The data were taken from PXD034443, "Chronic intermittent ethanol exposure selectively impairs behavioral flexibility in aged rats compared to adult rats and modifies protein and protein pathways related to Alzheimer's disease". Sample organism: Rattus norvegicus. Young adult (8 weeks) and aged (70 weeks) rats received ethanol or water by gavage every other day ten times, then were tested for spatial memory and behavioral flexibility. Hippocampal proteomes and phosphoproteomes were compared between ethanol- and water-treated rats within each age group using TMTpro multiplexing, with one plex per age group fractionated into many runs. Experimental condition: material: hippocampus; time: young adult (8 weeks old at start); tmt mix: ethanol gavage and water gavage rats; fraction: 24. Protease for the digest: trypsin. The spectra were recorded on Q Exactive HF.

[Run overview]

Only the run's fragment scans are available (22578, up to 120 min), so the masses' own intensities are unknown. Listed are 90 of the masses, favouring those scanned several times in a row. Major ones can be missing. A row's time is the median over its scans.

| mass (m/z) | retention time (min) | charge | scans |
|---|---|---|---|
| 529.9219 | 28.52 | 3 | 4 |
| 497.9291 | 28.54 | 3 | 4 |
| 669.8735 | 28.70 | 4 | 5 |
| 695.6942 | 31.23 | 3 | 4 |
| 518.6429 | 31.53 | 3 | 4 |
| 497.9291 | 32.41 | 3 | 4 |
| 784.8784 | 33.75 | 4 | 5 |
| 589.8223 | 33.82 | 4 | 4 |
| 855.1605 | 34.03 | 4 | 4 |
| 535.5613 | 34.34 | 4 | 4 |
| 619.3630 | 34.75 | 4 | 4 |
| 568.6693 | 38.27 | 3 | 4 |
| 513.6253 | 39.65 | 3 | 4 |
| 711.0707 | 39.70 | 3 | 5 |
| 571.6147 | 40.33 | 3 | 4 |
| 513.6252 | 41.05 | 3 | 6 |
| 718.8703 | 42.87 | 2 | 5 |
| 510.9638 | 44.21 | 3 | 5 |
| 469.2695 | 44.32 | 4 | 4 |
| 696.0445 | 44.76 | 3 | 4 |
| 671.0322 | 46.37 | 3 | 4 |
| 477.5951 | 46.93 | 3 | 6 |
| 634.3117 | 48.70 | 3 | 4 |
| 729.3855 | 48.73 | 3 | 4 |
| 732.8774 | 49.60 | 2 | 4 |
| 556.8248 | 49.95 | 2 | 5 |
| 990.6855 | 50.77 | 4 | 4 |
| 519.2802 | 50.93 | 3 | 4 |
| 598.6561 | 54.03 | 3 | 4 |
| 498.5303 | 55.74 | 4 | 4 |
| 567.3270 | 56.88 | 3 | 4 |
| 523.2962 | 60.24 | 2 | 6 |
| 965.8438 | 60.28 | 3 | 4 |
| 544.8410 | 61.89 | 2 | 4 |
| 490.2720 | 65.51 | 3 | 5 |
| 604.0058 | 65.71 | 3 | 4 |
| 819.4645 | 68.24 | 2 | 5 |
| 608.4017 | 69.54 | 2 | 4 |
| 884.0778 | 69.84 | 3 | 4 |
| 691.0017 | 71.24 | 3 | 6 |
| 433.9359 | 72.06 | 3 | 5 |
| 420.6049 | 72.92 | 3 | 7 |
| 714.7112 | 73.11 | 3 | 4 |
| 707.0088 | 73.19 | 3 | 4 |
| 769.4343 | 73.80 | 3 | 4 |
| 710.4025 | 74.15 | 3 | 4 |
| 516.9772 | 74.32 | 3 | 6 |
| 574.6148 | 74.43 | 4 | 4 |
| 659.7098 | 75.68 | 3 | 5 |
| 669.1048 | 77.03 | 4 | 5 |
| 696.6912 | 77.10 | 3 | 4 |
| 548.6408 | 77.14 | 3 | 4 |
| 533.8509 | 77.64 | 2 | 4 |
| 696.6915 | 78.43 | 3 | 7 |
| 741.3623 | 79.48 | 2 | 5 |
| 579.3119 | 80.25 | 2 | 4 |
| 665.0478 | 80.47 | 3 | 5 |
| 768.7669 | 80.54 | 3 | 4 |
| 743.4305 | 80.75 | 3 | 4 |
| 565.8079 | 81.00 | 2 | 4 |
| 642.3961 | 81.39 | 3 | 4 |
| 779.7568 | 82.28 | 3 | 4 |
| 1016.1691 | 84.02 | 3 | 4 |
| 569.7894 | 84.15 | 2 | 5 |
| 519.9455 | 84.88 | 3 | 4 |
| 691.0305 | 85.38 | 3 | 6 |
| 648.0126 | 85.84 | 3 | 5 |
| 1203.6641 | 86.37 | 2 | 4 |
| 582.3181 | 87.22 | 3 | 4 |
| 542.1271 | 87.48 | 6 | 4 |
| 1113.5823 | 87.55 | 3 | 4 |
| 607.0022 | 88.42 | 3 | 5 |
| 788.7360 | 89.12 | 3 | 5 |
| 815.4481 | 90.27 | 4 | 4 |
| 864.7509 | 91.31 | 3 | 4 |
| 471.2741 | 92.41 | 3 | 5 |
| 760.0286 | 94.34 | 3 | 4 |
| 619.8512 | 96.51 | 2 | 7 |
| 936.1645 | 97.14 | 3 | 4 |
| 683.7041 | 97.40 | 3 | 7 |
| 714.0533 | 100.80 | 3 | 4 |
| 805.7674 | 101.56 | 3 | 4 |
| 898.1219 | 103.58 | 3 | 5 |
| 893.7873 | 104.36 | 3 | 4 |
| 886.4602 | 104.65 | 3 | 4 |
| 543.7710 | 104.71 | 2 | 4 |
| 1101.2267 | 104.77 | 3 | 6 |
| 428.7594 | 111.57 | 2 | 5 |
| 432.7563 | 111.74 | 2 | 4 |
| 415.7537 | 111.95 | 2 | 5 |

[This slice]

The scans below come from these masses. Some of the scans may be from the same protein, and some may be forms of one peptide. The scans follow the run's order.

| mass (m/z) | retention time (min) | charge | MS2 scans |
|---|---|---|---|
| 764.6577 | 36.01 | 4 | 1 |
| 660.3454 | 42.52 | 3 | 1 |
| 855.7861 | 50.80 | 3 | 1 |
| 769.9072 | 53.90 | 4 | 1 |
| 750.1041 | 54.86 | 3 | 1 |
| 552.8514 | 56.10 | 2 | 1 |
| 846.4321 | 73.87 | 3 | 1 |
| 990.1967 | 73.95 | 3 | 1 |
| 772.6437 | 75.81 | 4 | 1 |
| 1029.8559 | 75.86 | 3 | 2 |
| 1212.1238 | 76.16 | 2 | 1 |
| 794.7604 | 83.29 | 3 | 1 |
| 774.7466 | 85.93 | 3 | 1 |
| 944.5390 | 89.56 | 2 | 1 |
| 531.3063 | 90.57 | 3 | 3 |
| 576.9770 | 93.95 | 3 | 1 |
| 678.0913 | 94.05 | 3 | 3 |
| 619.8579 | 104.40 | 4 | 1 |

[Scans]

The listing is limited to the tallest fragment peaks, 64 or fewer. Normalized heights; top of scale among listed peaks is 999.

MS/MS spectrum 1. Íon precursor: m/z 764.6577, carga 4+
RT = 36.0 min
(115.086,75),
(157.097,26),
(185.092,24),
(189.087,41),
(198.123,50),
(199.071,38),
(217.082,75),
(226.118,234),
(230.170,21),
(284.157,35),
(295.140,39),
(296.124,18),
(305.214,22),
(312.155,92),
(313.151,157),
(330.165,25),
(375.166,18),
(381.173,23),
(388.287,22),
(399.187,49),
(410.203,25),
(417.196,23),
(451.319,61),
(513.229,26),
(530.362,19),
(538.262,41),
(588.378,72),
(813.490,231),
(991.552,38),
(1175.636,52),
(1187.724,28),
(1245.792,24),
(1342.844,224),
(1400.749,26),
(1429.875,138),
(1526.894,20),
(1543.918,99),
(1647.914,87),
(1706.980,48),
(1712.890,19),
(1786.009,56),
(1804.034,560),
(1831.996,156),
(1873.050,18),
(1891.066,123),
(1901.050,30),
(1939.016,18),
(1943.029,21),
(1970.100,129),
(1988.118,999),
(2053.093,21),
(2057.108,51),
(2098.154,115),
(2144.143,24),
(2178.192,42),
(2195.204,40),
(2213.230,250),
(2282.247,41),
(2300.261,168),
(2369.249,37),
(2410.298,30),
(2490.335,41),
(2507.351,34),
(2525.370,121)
Candidate: DTLSNPQSPQPSPYNSPK(tmtpro)PQHK(tmtpro) (very high, 99%)
Ion assignments: int(SP-CO) (157.097), int(SP) (185.092), a2 (189.087), int(PQ-CO) (198.123), b2-H2O (199.071), b2 (217.082), int(PQ) (226.118), int(PQS-H2O) (295.140), whole tag (305.214), b3-H2O (312.155), int(PQS) (313.151), b3 (330.165), int(PYN) (375.166), b4-H2O (399.187), int(PQSP) (410.203), b4 (417.196), y1 (451.319), b5-H2O (513.229), int(PK(tmtpro)) (530.362), int(PQSPQ) (538.262), y2 (588.378), y4 (813.490), int(PYNSPK(tmtpro)) (991.552), y5 (1245.792), y6 (1342.844), y7 (1429.875), y8-NH3 (1526.894), y8 (1543.918), y9 (1706.980), y10-H2O (1786.009), y10 (1804.034), y11-H2O (1873.050), y11 (1891.066), y12-H2O (1970.100), y12 (1988.118), y13-H2O (2098.154), y14-H2O (2195.204), y14 (2213.230), y15-H2O (2282.247), y15 (2300.261), y16-H2O (2410.298), y17-H2O (2507.351), y17 (2525.370)

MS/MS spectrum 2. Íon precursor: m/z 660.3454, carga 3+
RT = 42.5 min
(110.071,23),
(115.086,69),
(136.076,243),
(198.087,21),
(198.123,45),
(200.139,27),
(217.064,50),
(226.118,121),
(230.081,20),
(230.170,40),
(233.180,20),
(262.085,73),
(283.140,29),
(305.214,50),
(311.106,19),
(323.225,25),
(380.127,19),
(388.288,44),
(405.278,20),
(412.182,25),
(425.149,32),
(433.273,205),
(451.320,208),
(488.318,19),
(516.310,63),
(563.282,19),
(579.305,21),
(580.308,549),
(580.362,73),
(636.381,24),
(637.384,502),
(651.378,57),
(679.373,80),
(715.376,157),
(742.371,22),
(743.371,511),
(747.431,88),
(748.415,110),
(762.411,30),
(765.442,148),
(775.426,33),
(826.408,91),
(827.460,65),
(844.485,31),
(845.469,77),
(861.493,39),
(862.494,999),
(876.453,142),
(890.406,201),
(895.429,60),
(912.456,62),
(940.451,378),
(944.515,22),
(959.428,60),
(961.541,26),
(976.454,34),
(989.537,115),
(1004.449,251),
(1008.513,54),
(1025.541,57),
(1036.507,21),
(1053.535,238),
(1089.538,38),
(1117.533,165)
Candidate: (tmtpro)-QM(ox)YM(ox)NLPQGEK(tmtpro) (very high, 99%)
Ion assignments: immonium Y (136.076), int(PQ-CO) (198.123), int(PQ) (226.118), int(M(ox)N) (262.085), int(PQG) (283.140), whole tag (305.214), int(M(ox)Y) (311.106), a1 (405.278), int(PQGE) (412.182), int(YM(ox)N) (425.149), b1 (433.273), y1 (451.320), b2-CH4SO (516.310), b2-NH3 (563.282), b2 (580.308), y2 (580.362), y3 (637.384), b3-CH4SO (679.373), a3 (715.376), b3 (743.371), y4-H2O (747.431), y4-NH3 (748.415), y4 (765.442), b4-CH4SO (826.408), y5-H2O (844.485), y5-NH3 (845.469), y5 (862.494), b4 (890.406), b5-CH4SO (940.451), a5 (976.454), b5 (1004.449), b6-CH4SO (1053.535), a6 (1089.538), b6 (1117.533)

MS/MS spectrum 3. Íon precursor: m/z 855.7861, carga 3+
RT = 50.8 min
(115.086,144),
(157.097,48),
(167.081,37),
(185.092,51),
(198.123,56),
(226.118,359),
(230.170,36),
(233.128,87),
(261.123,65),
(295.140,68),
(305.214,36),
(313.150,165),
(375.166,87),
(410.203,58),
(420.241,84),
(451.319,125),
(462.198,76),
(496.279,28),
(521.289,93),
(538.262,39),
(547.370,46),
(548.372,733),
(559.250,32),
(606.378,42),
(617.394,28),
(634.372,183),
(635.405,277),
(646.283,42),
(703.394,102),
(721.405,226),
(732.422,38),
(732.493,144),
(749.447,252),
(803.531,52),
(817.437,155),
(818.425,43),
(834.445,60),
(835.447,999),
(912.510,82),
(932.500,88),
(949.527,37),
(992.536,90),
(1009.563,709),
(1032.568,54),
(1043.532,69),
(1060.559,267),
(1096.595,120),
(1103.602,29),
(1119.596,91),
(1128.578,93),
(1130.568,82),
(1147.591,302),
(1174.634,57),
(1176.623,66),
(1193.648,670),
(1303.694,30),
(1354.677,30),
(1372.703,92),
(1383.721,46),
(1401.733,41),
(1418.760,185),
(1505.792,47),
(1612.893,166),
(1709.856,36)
Candidate: (tmtpro)-DTLSNPQSPQPSPYNSPK(tmtpro) (very high, 99%)
Ion assignments: int(SP-CO) (157.097), int(SP-H2O) (167.081), int(SP) (185.092), int(PQ-CO) (198.123), int(PQ) (226.118), int(PY-CO) (233.128), int(PY) (261.123), int(PQS-H2O) (295.140), whole tag (305.214), int(PQS) (313.150), int(PYN) (375.166), int(PQSP) (410.203), b1 (420.241), y1 (451.319), int(SPYN) (462.198), y6-H2O^2+ (496.279), b2 (521.289), int(PQSPQ) (538.262), y2 (548.372), int(PSPYN) (559.250), a3 (606.378), y3-H2O (617.394), b3 (634.372), y3 (635.405), int(PSPYNS) (646.283), b4-H2O (703.394), b4 (721.405), y4-NH3 (732.422), y4 (749.447), b5-NH3 (818.425), b5 (835.447), y5 (912.510), b6 (932.500), y6-NH3 (992.536), y6 (1009.563), a7 (1032.568), b7-NH3 (1043.532), b7 (1060.559), y7 (1096.595), a8 (1119.596), b8-NH3 (1130.568), b8 (1147.591), y8-NH3 (1176.623), y8 (1193.648), y9-H2O (1303.694), b10 (1372.703), y10-NH3 (1401.733), y10 (1418.760), y11 (1505.792)

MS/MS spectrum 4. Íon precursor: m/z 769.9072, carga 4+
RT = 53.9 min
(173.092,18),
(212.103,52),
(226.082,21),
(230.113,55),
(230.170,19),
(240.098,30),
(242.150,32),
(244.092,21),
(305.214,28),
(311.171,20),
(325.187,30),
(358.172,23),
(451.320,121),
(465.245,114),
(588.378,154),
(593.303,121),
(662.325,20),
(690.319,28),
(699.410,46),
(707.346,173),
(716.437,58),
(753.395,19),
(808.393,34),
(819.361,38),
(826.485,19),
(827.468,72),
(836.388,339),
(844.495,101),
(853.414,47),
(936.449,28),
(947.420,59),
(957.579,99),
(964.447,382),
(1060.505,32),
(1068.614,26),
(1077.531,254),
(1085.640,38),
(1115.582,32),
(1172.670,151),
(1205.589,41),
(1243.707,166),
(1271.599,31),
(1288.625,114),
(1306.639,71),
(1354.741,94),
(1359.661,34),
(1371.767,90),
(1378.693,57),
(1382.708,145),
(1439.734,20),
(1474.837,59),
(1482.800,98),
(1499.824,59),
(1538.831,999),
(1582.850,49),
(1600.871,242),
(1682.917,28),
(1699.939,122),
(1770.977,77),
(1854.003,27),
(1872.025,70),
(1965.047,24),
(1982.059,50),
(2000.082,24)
Candidate: (tmtpro)-C(cam)QNEQLQTAVTQQASQIQQHK(tmtpro) (very high, 99%)
Ion assignments: int(TA) (173.092), int(QT-H2O) (212.103), int(NE-H2O) (226.082), int(QT) (230.113), int(QL) (242.150), int(NE) (244.092), whole tag (305.214), int(TQQ) (358.172), y1 (451.320), b1 (465.245), y2 (588.378), b2 (593.303), b3-NH3 (690.319), y3-NH3 (699.410), b3 (707.346), y3 (716.437), a4 (808.393), b4-NH3 (819.361), y4-H2O (826.485), y4-NH3 (827.468), b4 (836.388), y4 (844.495), a5 (936.449), b5-NH3 (947.420), y5 (957.579), b5 (964.447), b6-NH3 (1060.505), y6-NH3 (1068.614), b6 (1077.531), y6 (1085.640), y7 (1172.670), b7 (1205.589), y8 (1243.707), b8-H2O (1288.625), b8 (1306.639), y9-NH3 (1354.741), b9-H2O (1359.661), y9 (1371.767), y10-NH3 (1482.800), y10 (1499.824), y11-H2O (1582.850), y11 (1600.871), y12-NH3 (1682.917), y12 (1699.939), y13 (1770.977), y14-H2O (1854.003), y14 (1872.025), y15-H2O (1982.059), y15 (2000.082)

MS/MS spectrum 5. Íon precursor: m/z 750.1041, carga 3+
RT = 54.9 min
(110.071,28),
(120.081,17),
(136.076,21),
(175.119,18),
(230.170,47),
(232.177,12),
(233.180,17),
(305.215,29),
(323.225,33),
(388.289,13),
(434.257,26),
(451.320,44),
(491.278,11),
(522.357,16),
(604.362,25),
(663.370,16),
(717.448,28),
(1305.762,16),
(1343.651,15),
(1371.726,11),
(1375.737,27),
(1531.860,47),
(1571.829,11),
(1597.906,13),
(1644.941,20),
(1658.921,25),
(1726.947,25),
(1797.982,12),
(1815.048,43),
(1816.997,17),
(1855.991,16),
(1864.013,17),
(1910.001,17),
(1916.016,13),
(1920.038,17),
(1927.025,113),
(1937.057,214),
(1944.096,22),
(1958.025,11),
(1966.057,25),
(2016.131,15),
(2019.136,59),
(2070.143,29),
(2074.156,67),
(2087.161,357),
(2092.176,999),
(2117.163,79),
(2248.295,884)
Candidate: (tmtpro)-EGILPEK(tmtpro)AEEAK(tmtpro), carrying a sodium ion in place of a proton (+21.982 Da) at an undetermined site (low, 40%)
Ion assignments: whole tag (305.215), b1 (434.257), y1 (451.320), b2 (491.278), y2 (522.357), b3 (604.362), b4 (717.448), y6 (1305.762), y8 (1531.860), b9 (1597.906), y9 (1644.941), b10 (1726.947), b11 (1797.982), y11 (1815.048), prec (2248.295)

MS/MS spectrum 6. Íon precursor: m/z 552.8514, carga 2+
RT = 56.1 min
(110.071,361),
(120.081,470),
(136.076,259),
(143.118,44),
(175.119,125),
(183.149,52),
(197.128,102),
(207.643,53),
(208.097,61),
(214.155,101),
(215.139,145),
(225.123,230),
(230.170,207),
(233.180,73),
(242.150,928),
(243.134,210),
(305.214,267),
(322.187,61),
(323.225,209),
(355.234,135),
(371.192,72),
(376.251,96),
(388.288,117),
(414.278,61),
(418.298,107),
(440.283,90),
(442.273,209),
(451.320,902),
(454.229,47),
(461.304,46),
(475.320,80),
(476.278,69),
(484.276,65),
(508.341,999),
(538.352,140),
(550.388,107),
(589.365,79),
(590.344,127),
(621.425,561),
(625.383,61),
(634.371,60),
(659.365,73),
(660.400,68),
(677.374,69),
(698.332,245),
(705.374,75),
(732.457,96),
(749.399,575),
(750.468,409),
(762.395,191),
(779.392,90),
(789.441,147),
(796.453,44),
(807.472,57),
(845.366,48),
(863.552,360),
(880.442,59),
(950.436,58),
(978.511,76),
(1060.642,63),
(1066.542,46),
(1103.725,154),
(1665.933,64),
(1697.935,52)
Candidate: none found

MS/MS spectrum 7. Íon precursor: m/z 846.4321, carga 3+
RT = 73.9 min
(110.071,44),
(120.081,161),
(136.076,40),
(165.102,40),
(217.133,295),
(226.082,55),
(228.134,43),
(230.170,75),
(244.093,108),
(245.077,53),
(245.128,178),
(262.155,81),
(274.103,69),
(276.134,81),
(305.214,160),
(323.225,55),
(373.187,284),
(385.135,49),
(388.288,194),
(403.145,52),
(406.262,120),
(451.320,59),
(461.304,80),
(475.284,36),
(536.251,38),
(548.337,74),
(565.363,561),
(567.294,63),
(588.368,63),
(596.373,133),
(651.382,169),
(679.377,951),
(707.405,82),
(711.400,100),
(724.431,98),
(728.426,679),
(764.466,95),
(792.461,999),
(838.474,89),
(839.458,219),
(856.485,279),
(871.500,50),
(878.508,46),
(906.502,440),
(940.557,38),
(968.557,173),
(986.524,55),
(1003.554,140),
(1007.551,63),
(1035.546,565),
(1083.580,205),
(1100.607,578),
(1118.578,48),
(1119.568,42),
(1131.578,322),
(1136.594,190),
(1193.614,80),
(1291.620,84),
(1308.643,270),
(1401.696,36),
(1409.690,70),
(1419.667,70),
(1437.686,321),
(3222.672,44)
Candidate: (tmtpro)-TC(cam)LLNETGDEPFQYK(tmtpro)N (very high, 99%)
Ion assignments: immonium F (120.081), immonium Y (136.076), int(PF-CO) (217.133), int(NE-H2O) (226.082), int(LN) (228.134), int(NE) (244.093), int(DE) (245.077), int(PF) (245.128), int(TGD) (274.103), int(FQ) (276.134), whole tag (305.214), int(PFQ) (373.187), int(ETGD) (403.145), b1 (406.262), int(PFQY) (536.251), y2-NH3 (548.337), y2 (565.363), int(YK(tmtpro)) (596.373), a3 (651.382), b3 (679.377), y3-NH3 (711.400), int(QYK(tmtpro)) (724.431), y3 (728.426), a4 (764.466), b4 (792.461), y4-H2O (838.474), y4-NH3 (839.458), y4 (856.485), int(FQYK(tmtpro)) (871.500), a5 (878.508), b5 (906.502), int(PFQYK(tmtpro)) (968.557), y5-NH3 (986.524), y5 (1003.554), a6 (1007.551), b6 (1035.546), y6-NH3 (1083.580), y6 (1100.607), b7-H2O (1118.578), b7-NH3 (1119.568), b7 (1136.594), b8 (1193.614), b9-NH3 (1291.620), b9 (1308.643), y9 (1401.696), a10 (1409.690), b10-H2O (1419.667), b10 (1437.686)

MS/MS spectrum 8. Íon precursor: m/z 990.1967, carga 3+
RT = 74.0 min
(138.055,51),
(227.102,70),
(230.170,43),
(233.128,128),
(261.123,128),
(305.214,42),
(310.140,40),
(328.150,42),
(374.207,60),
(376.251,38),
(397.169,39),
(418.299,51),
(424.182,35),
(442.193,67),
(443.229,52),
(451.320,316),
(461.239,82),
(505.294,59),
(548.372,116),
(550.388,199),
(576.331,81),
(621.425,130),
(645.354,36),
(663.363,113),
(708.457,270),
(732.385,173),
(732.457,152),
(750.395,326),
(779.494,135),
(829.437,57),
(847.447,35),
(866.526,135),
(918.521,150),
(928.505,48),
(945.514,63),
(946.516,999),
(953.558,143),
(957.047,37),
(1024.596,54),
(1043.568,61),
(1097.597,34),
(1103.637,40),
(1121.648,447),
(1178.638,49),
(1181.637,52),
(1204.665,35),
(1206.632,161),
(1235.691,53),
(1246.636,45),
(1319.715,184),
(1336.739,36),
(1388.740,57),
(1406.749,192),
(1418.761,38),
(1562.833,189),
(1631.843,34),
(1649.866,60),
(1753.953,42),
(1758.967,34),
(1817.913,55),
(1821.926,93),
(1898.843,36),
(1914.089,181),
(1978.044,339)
Candidate: (tmtpro)-AEASSPVPYLSPETNPASSASAVK(tmtpro) (very high, 99%)
Ion assignments: int(PE) (227.102), int(PY-CO) (233.128), int(PY) (261.123), whole tag (305.214), int(PET-H2O) (310.140), int(PET) (328.150), int(PYL) (374.207), b1 (376.251), int(PETN) (442.193), y1 (451.320), int(PYLS) (461.239), b2 (505.294), y2 (550.388), b3 (576.331), y3 (621.425), b4-H2O (645.354), b4 (663.363), y4 (708.457), b5-H2O (732.385), b5 (750.395), y5 (779.494), b6-H2O (829.437), b6 (847.447), y6 (866.526), a7 (918.521), b7-H2O (928.505), b7 (946.516), y7 (953.558), y8 (1024.596), b8 (1043.568), y9-H2O (1103.637), y9 (1121.648), a9 (1178.638), b9 (1206.632), y10 (1235.691), b10 (1319.715), y11 (1336.739), b11-H2O (1388.740), b11 (1406.749), y13 (1562.833), y14-H2O (1631.843), y14 (1649.866)

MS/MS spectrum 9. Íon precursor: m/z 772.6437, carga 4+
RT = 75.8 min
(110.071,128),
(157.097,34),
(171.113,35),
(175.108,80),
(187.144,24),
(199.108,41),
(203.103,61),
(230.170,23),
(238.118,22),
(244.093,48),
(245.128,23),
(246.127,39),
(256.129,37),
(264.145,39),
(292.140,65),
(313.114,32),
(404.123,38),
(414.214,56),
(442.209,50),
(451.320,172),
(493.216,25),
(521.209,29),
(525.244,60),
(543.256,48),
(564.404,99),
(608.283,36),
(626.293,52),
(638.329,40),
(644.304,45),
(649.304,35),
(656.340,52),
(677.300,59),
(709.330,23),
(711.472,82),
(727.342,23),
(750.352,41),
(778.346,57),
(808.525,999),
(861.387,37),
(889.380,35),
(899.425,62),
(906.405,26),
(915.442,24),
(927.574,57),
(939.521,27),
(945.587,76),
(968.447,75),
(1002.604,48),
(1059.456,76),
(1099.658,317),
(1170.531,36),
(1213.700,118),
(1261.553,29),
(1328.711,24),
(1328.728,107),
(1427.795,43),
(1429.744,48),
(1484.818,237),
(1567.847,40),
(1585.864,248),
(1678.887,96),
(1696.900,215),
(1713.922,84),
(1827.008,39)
Candidate: TTPTGWTLDQC(cam)IQTGVDNPGHPFIK(tmtpro) (very high, 99%)
Ion assignments: immonium H (110.071), int(GV) (157.097), int(TP-CO) (171.113), a2 (175.108), int(TP) (199.108), b2 (203.103), int(PTG-H2O) (238.118), int(DQ) (244.093), int(PF) (245.128), int(PTG) (256.129), int(PGH) (292.140), int(DQC(cam)) (404.123), int(PTGW) (442.209), y1 (451.320), int(PTGWT) (543.256), y2 (564.404), b6-H2O (626.293), b6 (644.304), int(PTGWTL) (656.340), y3 (711.472), b7-H2O (727.342), y4 (808.525), y5 (945.587), y6 (1002.604), y7 (1099.658), y8 (1213.700), b11 (1261.553), y9 (1328.728), y10 (1427.795), y11 (1484.818), y12-H2O (1567.847), y12 (1585.864), y13-NH3 (1696.900), y13 (1713.922), y14 (1827.008)

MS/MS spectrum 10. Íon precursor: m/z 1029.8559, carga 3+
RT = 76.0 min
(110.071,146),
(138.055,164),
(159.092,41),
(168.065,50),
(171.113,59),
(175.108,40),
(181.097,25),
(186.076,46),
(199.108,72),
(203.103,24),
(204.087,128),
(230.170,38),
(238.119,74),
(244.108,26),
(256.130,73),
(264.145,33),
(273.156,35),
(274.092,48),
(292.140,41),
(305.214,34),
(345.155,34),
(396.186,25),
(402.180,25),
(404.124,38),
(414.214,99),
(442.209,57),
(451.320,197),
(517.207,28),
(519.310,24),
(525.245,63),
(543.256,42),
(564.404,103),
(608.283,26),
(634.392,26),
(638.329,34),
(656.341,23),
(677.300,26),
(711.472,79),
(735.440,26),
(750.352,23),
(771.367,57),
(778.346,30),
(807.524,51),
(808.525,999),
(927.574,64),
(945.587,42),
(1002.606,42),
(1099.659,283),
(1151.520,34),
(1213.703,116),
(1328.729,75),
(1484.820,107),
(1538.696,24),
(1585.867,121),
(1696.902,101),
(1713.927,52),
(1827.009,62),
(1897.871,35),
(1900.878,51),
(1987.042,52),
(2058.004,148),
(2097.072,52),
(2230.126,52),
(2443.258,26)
Same neutral mass as scan 9, in a different charge state and at about the same time. Recurring here: that scan's y6, y7, y8, y9, y11, y12, y13 and y14.
Candidate: TTPTGWTLDQC(cam)IQTGVDNPGHPFIK(tmtpro) (very high, 99%)
Ion assignments: immonium H (110.071), immonium W (159.092), int(TP-CO) (171.113), a2 (175.108), int(TP-H2O) (181.097), int(TP) (199.108), b2 (203.103), int(PTG-H2O) (238.119), int(GW) (244.108), int(PTG) (256.130), int(PGH) (292.140), whole tag (305.214), int(TGW) (345.155), int(QC(cam)I) (402.180), int(DQC(cam)) (404.124), int(PTGW) (442.209), y1 (451.320), int(LDQC(cam)) (517.207), int(PTGWT) (543.256), y2 (564.404), int(PTGWTL) (656.341), y3 (711.472), y4 (808.525), y5 (945.587), y6 (1002.606), y7 (1099.659), y8 (1213.703), y9 (1328.729), y11 (1484.820), y12 (1585.867), y13-NH3 (1696.902), y13 (1713.927), y14 (1827.009), y15 (1987.042), y16-H2O (2097.072), y17 (2230.126)

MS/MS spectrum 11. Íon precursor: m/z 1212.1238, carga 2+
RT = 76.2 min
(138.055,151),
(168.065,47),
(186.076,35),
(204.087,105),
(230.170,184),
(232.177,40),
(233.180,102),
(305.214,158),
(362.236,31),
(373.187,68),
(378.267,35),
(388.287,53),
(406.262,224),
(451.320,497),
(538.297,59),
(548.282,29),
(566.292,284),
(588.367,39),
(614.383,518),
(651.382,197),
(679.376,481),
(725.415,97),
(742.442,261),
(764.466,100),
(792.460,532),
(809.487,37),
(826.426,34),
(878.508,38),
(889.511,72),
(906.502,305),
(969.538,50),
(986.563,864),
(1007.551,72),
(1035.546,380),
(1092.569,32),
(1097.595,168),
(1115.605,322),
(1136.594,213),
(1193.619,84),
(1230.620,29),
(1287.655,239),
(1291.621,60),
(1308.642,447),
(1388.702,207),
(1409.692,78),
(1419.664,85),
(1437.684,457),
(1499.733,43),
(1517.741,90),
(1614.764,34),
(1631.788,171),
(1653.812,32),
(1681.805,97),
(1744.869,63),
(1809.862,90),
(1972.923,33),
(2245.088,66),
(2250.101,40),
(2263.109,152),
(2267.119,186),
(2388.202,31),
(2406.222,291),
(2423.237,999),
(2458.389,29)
Compared with scan 7, the neutral mass is about 114.04 Da lighter. Recurring here: scan 7's b3, b4, b5, b6, b7, b8, b9 and b10. Shifted by that mass: scan 7's y2 to 451.320 (y1 here), y3 to 614.383 (y2 here), y4 to 742.442 (y3 here), y5 to 889.511 (y4 here), y6 to 986.563 (y5 here).
Candidate: (tmtpro)-TC(cam)LLNETGDEPFQYK(tmtpro) (very high, 99%)
Ion assignments: whole tag (305.214), int(PFQ) (373.187), a1 (378.267), b1 (406.262), y1 (451.320), a2 (538.297), b2-H2O (548.282), b2 (566.292), y2 (614.383), a3 (651.382), b3 (679.376), y3-NH3 (725.415), y3 (742.442), a4 (764.466), b4 (792.460), a5 (878.508), y4 (889.511), b5 (906.502), y5-NH3 (969.538), y5 (986.563), a6 (1007.551), b6 (1035.546), y6-H2O (1097.595), y6 (1115.605), b7 (1136.594), b8 (1193.619), y8 (1287.655), b9-NH3 (1291.621), b9 (1308.642), y9 (1388.702), a10 (1409.692), b10-H2O (1419.664), b10 (1437.684), y10-H2O (1499.733), y10 (1517.741), y11-NH3 (1614.764), y11 (1631.788), a12 (1653.812), b12 (1681.805), y12 (1744.869), b13 (1809.862), b14 (1972.923), prec (2423.237)

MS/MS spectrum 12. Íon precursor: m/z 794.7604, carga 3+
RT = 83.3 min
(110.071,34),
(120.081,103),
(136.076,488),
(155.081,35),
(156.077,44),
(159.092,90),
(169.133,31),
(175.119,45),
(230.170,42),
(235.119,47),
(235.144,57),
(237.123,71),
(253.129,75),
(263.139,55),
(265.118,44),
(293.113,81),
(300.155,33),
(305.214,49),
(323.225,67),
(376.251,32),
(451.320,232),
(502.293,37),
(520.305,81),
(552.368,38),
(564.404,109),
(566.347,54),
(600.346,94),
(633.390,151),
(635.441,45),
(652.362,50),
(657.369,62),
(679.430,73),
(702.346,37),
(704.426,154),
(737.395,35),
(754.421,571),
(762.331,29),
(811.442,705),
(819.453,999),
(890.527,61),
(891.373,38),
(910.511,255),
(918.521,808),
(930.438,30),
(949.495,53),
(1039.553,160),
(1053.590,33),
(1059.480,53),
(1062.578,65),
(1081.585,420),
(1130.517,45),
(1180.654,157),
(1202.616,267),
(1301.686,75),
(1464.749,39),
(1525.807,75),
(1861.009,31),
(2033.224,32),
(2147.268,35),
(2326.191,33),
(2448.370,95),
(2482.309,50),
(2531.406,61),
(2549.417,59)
Candidate: (tmtpro)-AGSLADVYVYEVGPGPGGITR (very high, 99%)
Ion assignments: immonium Y (136.076), int(GP) (155.081), y1 (175.119), int(VY-CO) (235.144), int(VY) (263.139), int(YE-CO) (265.118), int(YE) (293.113), int(LAD) (300.155), whole tag (305.214), b1 (376.251), b3-H2O (502.293), b3 (520.305), y6 (600.346), b4 (633.390), y7 (657.369), b5 (704.426), y8-NH3 (737.395), y8 (754.421), y9 (811.442), b6 (819.453), a7 (890.527), y10 (910.511), b7 (918.521), y11 (1039.553), a8 (1053.590), b8 (1081.585), b9 (1180.654), y12 (1202.616), y13 (1301.686), y14 (1464.749)

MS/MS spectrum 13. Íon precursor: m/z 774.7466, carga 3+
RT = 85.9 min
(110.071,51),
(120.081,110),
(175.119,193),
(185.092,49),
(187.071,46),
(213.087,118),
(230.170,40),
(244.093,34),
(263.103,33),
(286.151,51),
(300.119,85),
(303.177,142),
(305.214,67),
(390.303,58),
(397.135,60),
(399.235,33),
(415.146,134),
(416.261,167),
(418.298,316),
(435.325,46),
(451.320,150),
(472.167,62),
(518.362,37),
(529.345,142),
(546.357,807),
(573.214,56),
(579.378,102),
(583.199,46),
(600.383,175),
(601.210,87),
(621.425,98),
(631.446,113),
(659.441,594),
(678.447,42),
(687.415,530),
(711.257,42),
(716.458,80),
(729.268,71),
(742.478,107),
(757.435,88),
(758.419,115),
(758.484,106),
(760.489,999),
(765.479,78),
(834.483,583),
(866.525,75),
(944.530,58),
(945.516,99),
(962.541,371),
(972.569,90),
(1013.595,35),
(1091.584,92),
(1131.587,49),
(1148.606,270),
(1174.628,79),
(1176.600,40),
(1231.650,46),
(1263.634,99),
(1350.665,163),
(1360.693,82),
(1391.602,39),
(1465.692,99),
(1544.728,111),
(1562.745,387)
Candidate: (tmtpro)-LQITPDSN(deam)GEQFSALIQR (very high, 99%)
Ion assignments: immonium F (120.081), y1 (175.119), int(PD-CO) (185.092), int(GE) (187.071), int(PD) (213.087), y2-NH3 (286.151), int(PDS) (300.119), y2 (303.177), whole tag (305.214), a1 (390.303), y3-NH3 (399.235), int(PDSN(deam)) (415.146), y3 (416.261), b1 (418.298), int(PDSN(deam)G) (472.167), a2 (518.362), y4 (529.345), b2 (546.357), y5 (600.383), int(PDSN(deam)GE) (601.210), a3 (631.446), b3 (659.441), y6 (687.415), b4-H2O (742.478), b4 (760.489), y7 (834.483), y8-H2O (944.530), y8-NH3 (945.516), y8 (962.541), b6 (972.569), y9 (1091.584), y10-NH3 (1131.587), y10 (1148.606), b8 (1174.628), b9 (1231.650), y11 (1263.634), y12 (1350.665), b10 (1360.693), y13 (1465.692), y14-H2O (1544.728), y14 (1562.745)

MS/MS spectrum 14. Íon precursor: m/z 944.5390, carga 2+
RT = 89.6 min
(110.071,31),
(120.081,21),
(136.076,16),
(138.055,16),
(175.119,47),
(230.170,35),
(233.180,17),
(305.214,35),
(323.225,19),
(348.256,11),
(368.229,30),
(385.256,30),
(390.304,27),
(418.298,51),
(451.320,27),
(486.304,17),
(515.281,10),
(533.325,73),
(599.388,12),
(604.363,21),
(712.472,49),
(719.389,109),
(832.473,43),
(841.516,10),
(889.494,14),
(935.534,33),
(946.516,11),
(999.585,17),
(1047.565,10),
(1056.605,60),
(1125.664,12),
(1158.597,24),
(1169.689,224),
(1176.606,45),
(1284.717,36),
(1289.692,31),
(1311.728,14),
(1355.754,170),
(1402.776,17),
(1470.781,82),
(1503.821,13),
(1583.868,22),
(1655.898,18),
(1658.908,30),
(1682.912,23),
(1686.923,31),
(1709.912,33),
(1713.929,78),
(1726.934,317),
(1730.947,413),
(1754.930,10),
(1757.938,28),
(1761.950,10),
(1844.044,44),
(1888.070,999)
Candidate: (tmtpro)-LDADLGGTEILTPLR (very high, 99%)
Ion assignments: y1 (175.119), whole tag (305.214), y3-NH3 (368.229), y3 (385.256), a1 (390.304), b1 (418.298), y4 (486.304), b2 (533.325), y5 (599.388), b3 (604.363), y6 (712.472), b4 (719.389), b5 (832.473), y7 (841.516), b6 (889.494), prec-H2O^2+ (935.534), b7 (946.516), y9 (999.585), b8 (1047.565), y10 (1056.605), b9-H2O (1158.597), y11 (1169.689), b9 (1176.606), y12 (1284.717), b10 (1289.692), y13 (1355.754), b11 (1402.776), y14 (1470.781), b12 (1503.821), prec (1888.070)

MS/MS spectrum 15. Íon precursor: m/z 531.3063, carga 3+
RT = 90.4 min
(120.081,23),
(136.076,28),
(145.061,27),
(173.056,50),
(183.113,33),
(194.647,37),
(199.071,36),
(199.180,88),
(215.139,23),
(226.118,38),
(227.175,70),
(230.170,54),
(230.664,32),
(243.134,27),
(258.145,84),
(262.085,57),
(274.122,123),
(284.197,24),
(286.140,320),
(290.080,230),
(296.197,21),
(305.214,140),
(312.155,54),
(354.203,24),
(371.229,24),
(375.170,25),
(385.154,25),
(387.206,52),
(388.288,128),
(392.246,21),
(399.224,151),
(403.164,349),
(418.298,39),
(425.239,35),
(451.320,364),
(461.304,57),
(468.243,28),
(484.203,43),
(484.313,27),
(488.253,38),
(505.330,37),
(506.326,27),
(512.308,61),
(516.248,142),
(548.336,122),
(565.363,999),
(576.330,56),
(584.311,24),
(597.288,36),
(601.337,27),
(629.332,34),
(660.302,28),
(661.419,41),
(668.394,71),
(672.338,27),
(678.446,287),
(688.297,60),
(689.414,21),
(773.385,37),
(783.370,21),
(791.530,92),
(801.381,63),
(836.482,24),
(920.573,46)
Candidate: DGIILC(cam)ELINK(tmtpro) (very high, 99%)
Ion assignments: a2 (145.061), b2 (173.056), int(II-CO) (199.180), int(EL-CO) (215.139), int(II) (227.175), int(EL) (243.134), a3 (258.145), int(C(cam)E-CO) (262.085), int(LC(cam)) (274.122), int(GII) (284.197), b3 (286.140), int(C(cam)E) (290.080), whole tag (305.214), a4 (371.229), int(LC(cam)E-H2O) (385.154), int(ILC(cam)) (387.206), b4 (399.224), int(LC(cam)E) (403.164), y1 (451.320), a5 (484.313), b5 (512.308), int(ILC(cam)E) (516.248), y2-NH3 (548.336), y2 (565.363), y3-NH3 (661.419), b6 (672.338), y3 (678.446), a7 (773.385), b7-H2O (783.370), y4 (791.530), b7 (801.381), y5 (920.573)

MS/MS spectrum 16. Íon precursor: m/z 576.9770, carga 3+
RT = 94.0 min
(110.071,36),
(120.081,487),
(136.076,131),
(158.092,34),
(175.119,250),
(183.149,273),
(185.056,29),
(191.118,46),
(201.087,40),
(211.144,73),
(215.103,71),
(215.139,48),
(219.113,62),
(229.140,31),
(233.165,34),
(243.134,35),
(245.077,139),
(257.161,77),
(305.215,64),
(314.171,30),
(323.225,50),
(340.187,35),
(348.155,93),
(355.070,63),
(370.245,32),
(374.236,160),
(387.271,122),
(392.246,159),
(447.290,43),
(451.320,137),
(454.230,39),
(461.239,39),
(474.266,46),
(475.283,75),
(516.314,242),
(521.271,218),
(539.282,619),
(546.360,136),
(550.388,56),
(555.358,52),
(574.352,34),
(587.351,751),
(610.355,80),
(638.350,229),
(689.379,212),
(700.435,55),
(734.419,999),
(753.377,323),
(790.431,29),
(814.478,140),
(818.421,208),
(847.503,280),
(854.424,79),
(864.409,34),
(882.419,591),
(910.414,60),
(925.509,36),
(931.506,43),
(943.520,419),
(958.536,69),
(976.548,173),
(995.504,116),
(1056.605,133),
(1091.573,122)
Candidate: (tmtpro)-SM(ox)VDELFAEIVR (very high, 99%)
Ion assignments: immonium F (120.081), y1-NH3 (158.092), y1 (175.119), int(FA-CO) (191.118), int(AE) (201.087), int(VD) (215.103), int(EL-CO) (215.139), int(FA) (219.113), int(EL) (243.134), int(DE) (245.077), y2-NH3 (257.161), whole tag (305.215), int(AEI) (314.171), int(FAE) (348.155), y3-NH3 (370.245), y3 (387.271), b1 (392.246), int(ELFA) (461.239), b2-CH4SO (475.283), y4 (516.314), b2-H2O (521.271), b2 (539.282), b3-CH4SO (574.352), y5 (587.351), a3 (610.355), b3 (638.350), b4-CH4SO (689.379), y6 (734.419), b4 (753.377), b5-CH4SO (818.421), y7 (847.503), a5 (854.424), b5-H2O (864.409), b5 (882.419), b6-CH4SO (931.506), y8-H2O (958.536), y8 (976.548), b6 (995.504), y9 (1091.573)

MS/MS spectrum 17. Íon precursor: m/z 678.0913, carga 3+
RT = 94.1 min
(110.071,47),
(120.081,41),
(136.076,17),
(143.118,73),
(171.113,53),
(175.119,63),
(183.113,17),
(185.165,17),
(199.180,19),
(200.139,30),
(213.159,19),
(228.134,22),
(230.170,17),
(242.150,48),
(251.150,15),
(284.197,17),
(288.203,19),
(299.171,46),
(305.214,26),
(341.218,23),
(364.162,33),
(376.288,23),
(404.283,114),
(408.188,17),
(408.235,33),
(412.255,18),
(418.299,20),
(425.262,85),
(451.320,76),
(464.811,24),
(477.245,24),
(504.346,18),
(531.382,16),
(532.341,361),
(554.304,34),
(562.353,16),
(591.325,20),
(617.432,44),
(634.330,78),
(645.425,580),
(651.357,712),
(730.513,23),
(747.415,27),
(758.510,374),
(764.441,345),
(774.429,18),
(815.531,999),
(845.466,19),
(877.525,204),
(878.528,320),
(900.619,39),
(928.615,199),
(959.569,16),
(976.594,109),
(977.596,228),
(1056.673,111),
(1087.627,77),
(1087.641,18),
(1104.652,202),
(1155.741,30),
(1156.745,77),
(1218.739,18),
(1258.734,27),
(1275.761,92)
Candidate: (tmtpro)-VQLLGLQVLLPEHLR (very high, 99%)
Ion assignments: immonium H (110.071), int(LG-CO) (143.118), int(LG) (171.113), y1 (175.119), int(VL-CO) (185.165), int(QV-CO) (200.139), int(VL) (213.159), int(QV) (228.134), int(QL) (242.150), int(HL) (251.150), int(LLG) (284.197), y2 (288.203), int(GLQ) (299.171), whole tag (305.214), int(LQV) (341.218), int(PEH) (364.162), a1 (376.288), b1 (404.283), y3-NH3 (408.235), int(QLLG) (412.255), y3 (425.262), int(LPEH) (477.245), a2 (504.346), b2 (532.341), y4 (554.304), a3 (617.432), y5-NH3 (634.330), b3 (645.425), y5 (651.357), a4 (730.513), y6-NH3 (747.415), b4 (758.510), y6 (764.441), b5 (815.531), y7 (877.525), a6 (900.619), b6 (928.615), y8-NH3 (959.569), y8 (976.594), b7 (1056.673), y9-NH3 (1087.627), y9 (1104.652), b8 (1155.741)

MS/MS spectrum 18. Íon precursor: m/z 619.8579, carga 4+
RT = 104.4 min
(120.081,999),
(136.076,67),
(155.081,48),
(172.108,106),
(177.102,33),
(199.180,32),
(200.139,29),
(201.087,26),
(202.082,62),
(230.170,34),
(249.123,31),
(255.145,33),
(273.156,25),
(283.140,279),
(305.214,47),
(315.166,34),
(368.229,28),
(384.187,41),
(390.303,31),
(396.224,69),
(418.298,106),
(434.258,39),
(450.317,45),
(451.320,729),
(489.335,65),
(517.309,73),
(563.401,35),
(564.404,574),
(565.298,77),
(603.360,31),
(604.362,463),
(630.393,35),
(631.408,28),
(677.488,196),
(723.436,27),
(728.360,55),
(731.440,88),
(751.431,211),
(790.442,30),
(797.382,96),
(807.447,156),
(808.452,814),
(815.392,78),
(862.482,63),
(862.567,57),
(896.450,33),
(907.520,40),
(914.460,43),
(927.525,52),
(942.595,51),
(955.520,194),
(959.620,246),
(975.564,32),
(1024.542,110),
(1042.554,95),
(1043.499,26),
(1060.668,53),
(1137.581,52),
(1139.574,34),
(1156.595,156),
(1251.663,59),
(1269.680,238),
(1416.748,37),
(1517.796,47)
Candidate: (tmtpro)-IADFGFSNLFTPGQLLK(tmtpro) (very high, 99%)
Ion assignments: immonium F (120.081), int(PG) (155.081), int(SN) (202.082), int(FT) (249.123), int(PGQ) (283.140), whole tag (305.214), int(SNL) (315.166), int(TPGQ) (384.187), a1 (390.303), int(PGQL) (396.224), b1 (418.298), y1 (451.320), b2 (489.335), y2 (564.404), b3 (604.362), y3 (677.488), a4 (723.436), b4 (751.431), b5-H2O (790.442), b5 (808.452), y5 (862.567), a6 (927.525), y6-NH3 (942.595), b6 (955.520), y6 (959.620), b7-H2O (1024.542), b7 (1042.554), y7 (1060.668), b8-NH3 (1139.574), b8 (1156.595), b9-H2O (1251.663), b9 (1269.680), b10 (1416.748), b11 (1517.796)

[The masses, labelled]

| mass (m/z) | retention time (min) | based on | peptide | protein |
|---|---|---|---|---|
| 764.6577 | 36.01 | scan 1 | DTLSNPQSPQPSPYNSPK(tmtpro)PQHK(tmtpro) | Nedd4l |
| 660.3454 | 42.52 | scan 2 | (tmtpro)-QM(ox)YM(ox)NLPQGEK(tmtpro) | Glul |
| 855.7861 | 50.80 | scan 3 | (tmtpro)-DTLSNPQSPQPSPYNSPK(tmtpro) | Nedd4l |
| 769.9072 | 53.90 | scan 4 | (tmtpro)-C(cam)QNEQLQTAVTQQASQIQQHK(tmtpro) | Uso1 |
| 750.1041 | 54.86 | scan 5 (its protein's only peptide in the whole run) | (tmtpro)-EGILPEK(tmtpro)AEEAK(tmtpro) and a sodium ion in place of a proton (+21.982 Da), position not fixed by the fragments (only a guess) | Ensa, if the peptide is right (rests on one peptide) |
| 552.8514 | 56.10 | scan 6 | unknown | - |
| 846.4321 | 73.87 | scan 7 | (tmtpro)-TC(cam)LLNETGDEPFQYK(tmtpro)N | Glul |
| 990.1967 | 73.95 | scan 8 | (tmtpro)-AEASSPVPYLSPETNPASSASAVK(tmtpro) | Tjp1 |
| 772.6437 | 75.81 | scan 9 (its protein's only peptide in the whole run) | TTPTGWTLDQC(cam)IQTGVDNPGHPFIK(tmtpro) | Ckmt1 (rests on one peptide) |
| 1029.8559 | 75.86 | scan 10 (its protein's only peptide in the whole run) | TTPTGWTLDQC(cam)IQTGVDNPGHPFIK(tmtpro) | Ckmt1 (rests on one peptide) |
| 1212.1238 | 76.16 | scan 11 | (tmtpro)-TC(cam)LLNETGDEPFQYK(tmtpro) | Glul |
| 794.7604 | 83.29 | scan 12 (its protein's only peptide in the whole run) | (tmtpro)-AGSLADVYVYEVGPGPGGITR | Tfb1m (rests on one peptide) |
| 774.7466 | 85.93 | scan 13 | (tmtpro)-LQITPDSN(deam)GEQFSALIQR | Nedd4l |
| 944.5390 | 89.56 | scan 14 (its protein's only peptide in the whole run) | (tmtpro)-LDADLGGTEILTPLR | Vwa5a (rests on one peptide) |
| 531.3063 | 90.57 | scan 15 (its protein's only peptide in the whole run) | DGIILC(cam)ELINK(tmtpro) | Cnn3 (rests on one peptide) |
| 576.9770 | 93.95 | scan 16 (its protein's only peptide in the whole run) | (tmtpro)-SM(ox)VDELFAEIVR | Rap2c (rests on one peptide) |
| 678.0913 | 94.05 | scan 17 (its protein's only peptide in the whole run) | (tmtpro)-VQLLGLQVLLPEHLR | Brinp2 (rests on one peptide) |
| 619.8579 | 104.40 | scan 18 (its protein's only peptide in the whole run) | (tmtpro)-IADFGFSNLFTPGQLLK(tmtpro) | Sik3 (rests on one peptide) |

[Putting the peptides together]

- Scans 1, 3 and 13: 3 peptides of E3 ubiquitin-protein ligase NEDD4-like (Nedd4l, D7NIW0). These scans cover residues 308-325 and 465-486 of its 968 residues.
- Scans 2, 7 and 11: 3 peptides of Glutamine synthetase (Glul, P09606). These scans cover residues 15-25 and 358-373 of its 373 residues.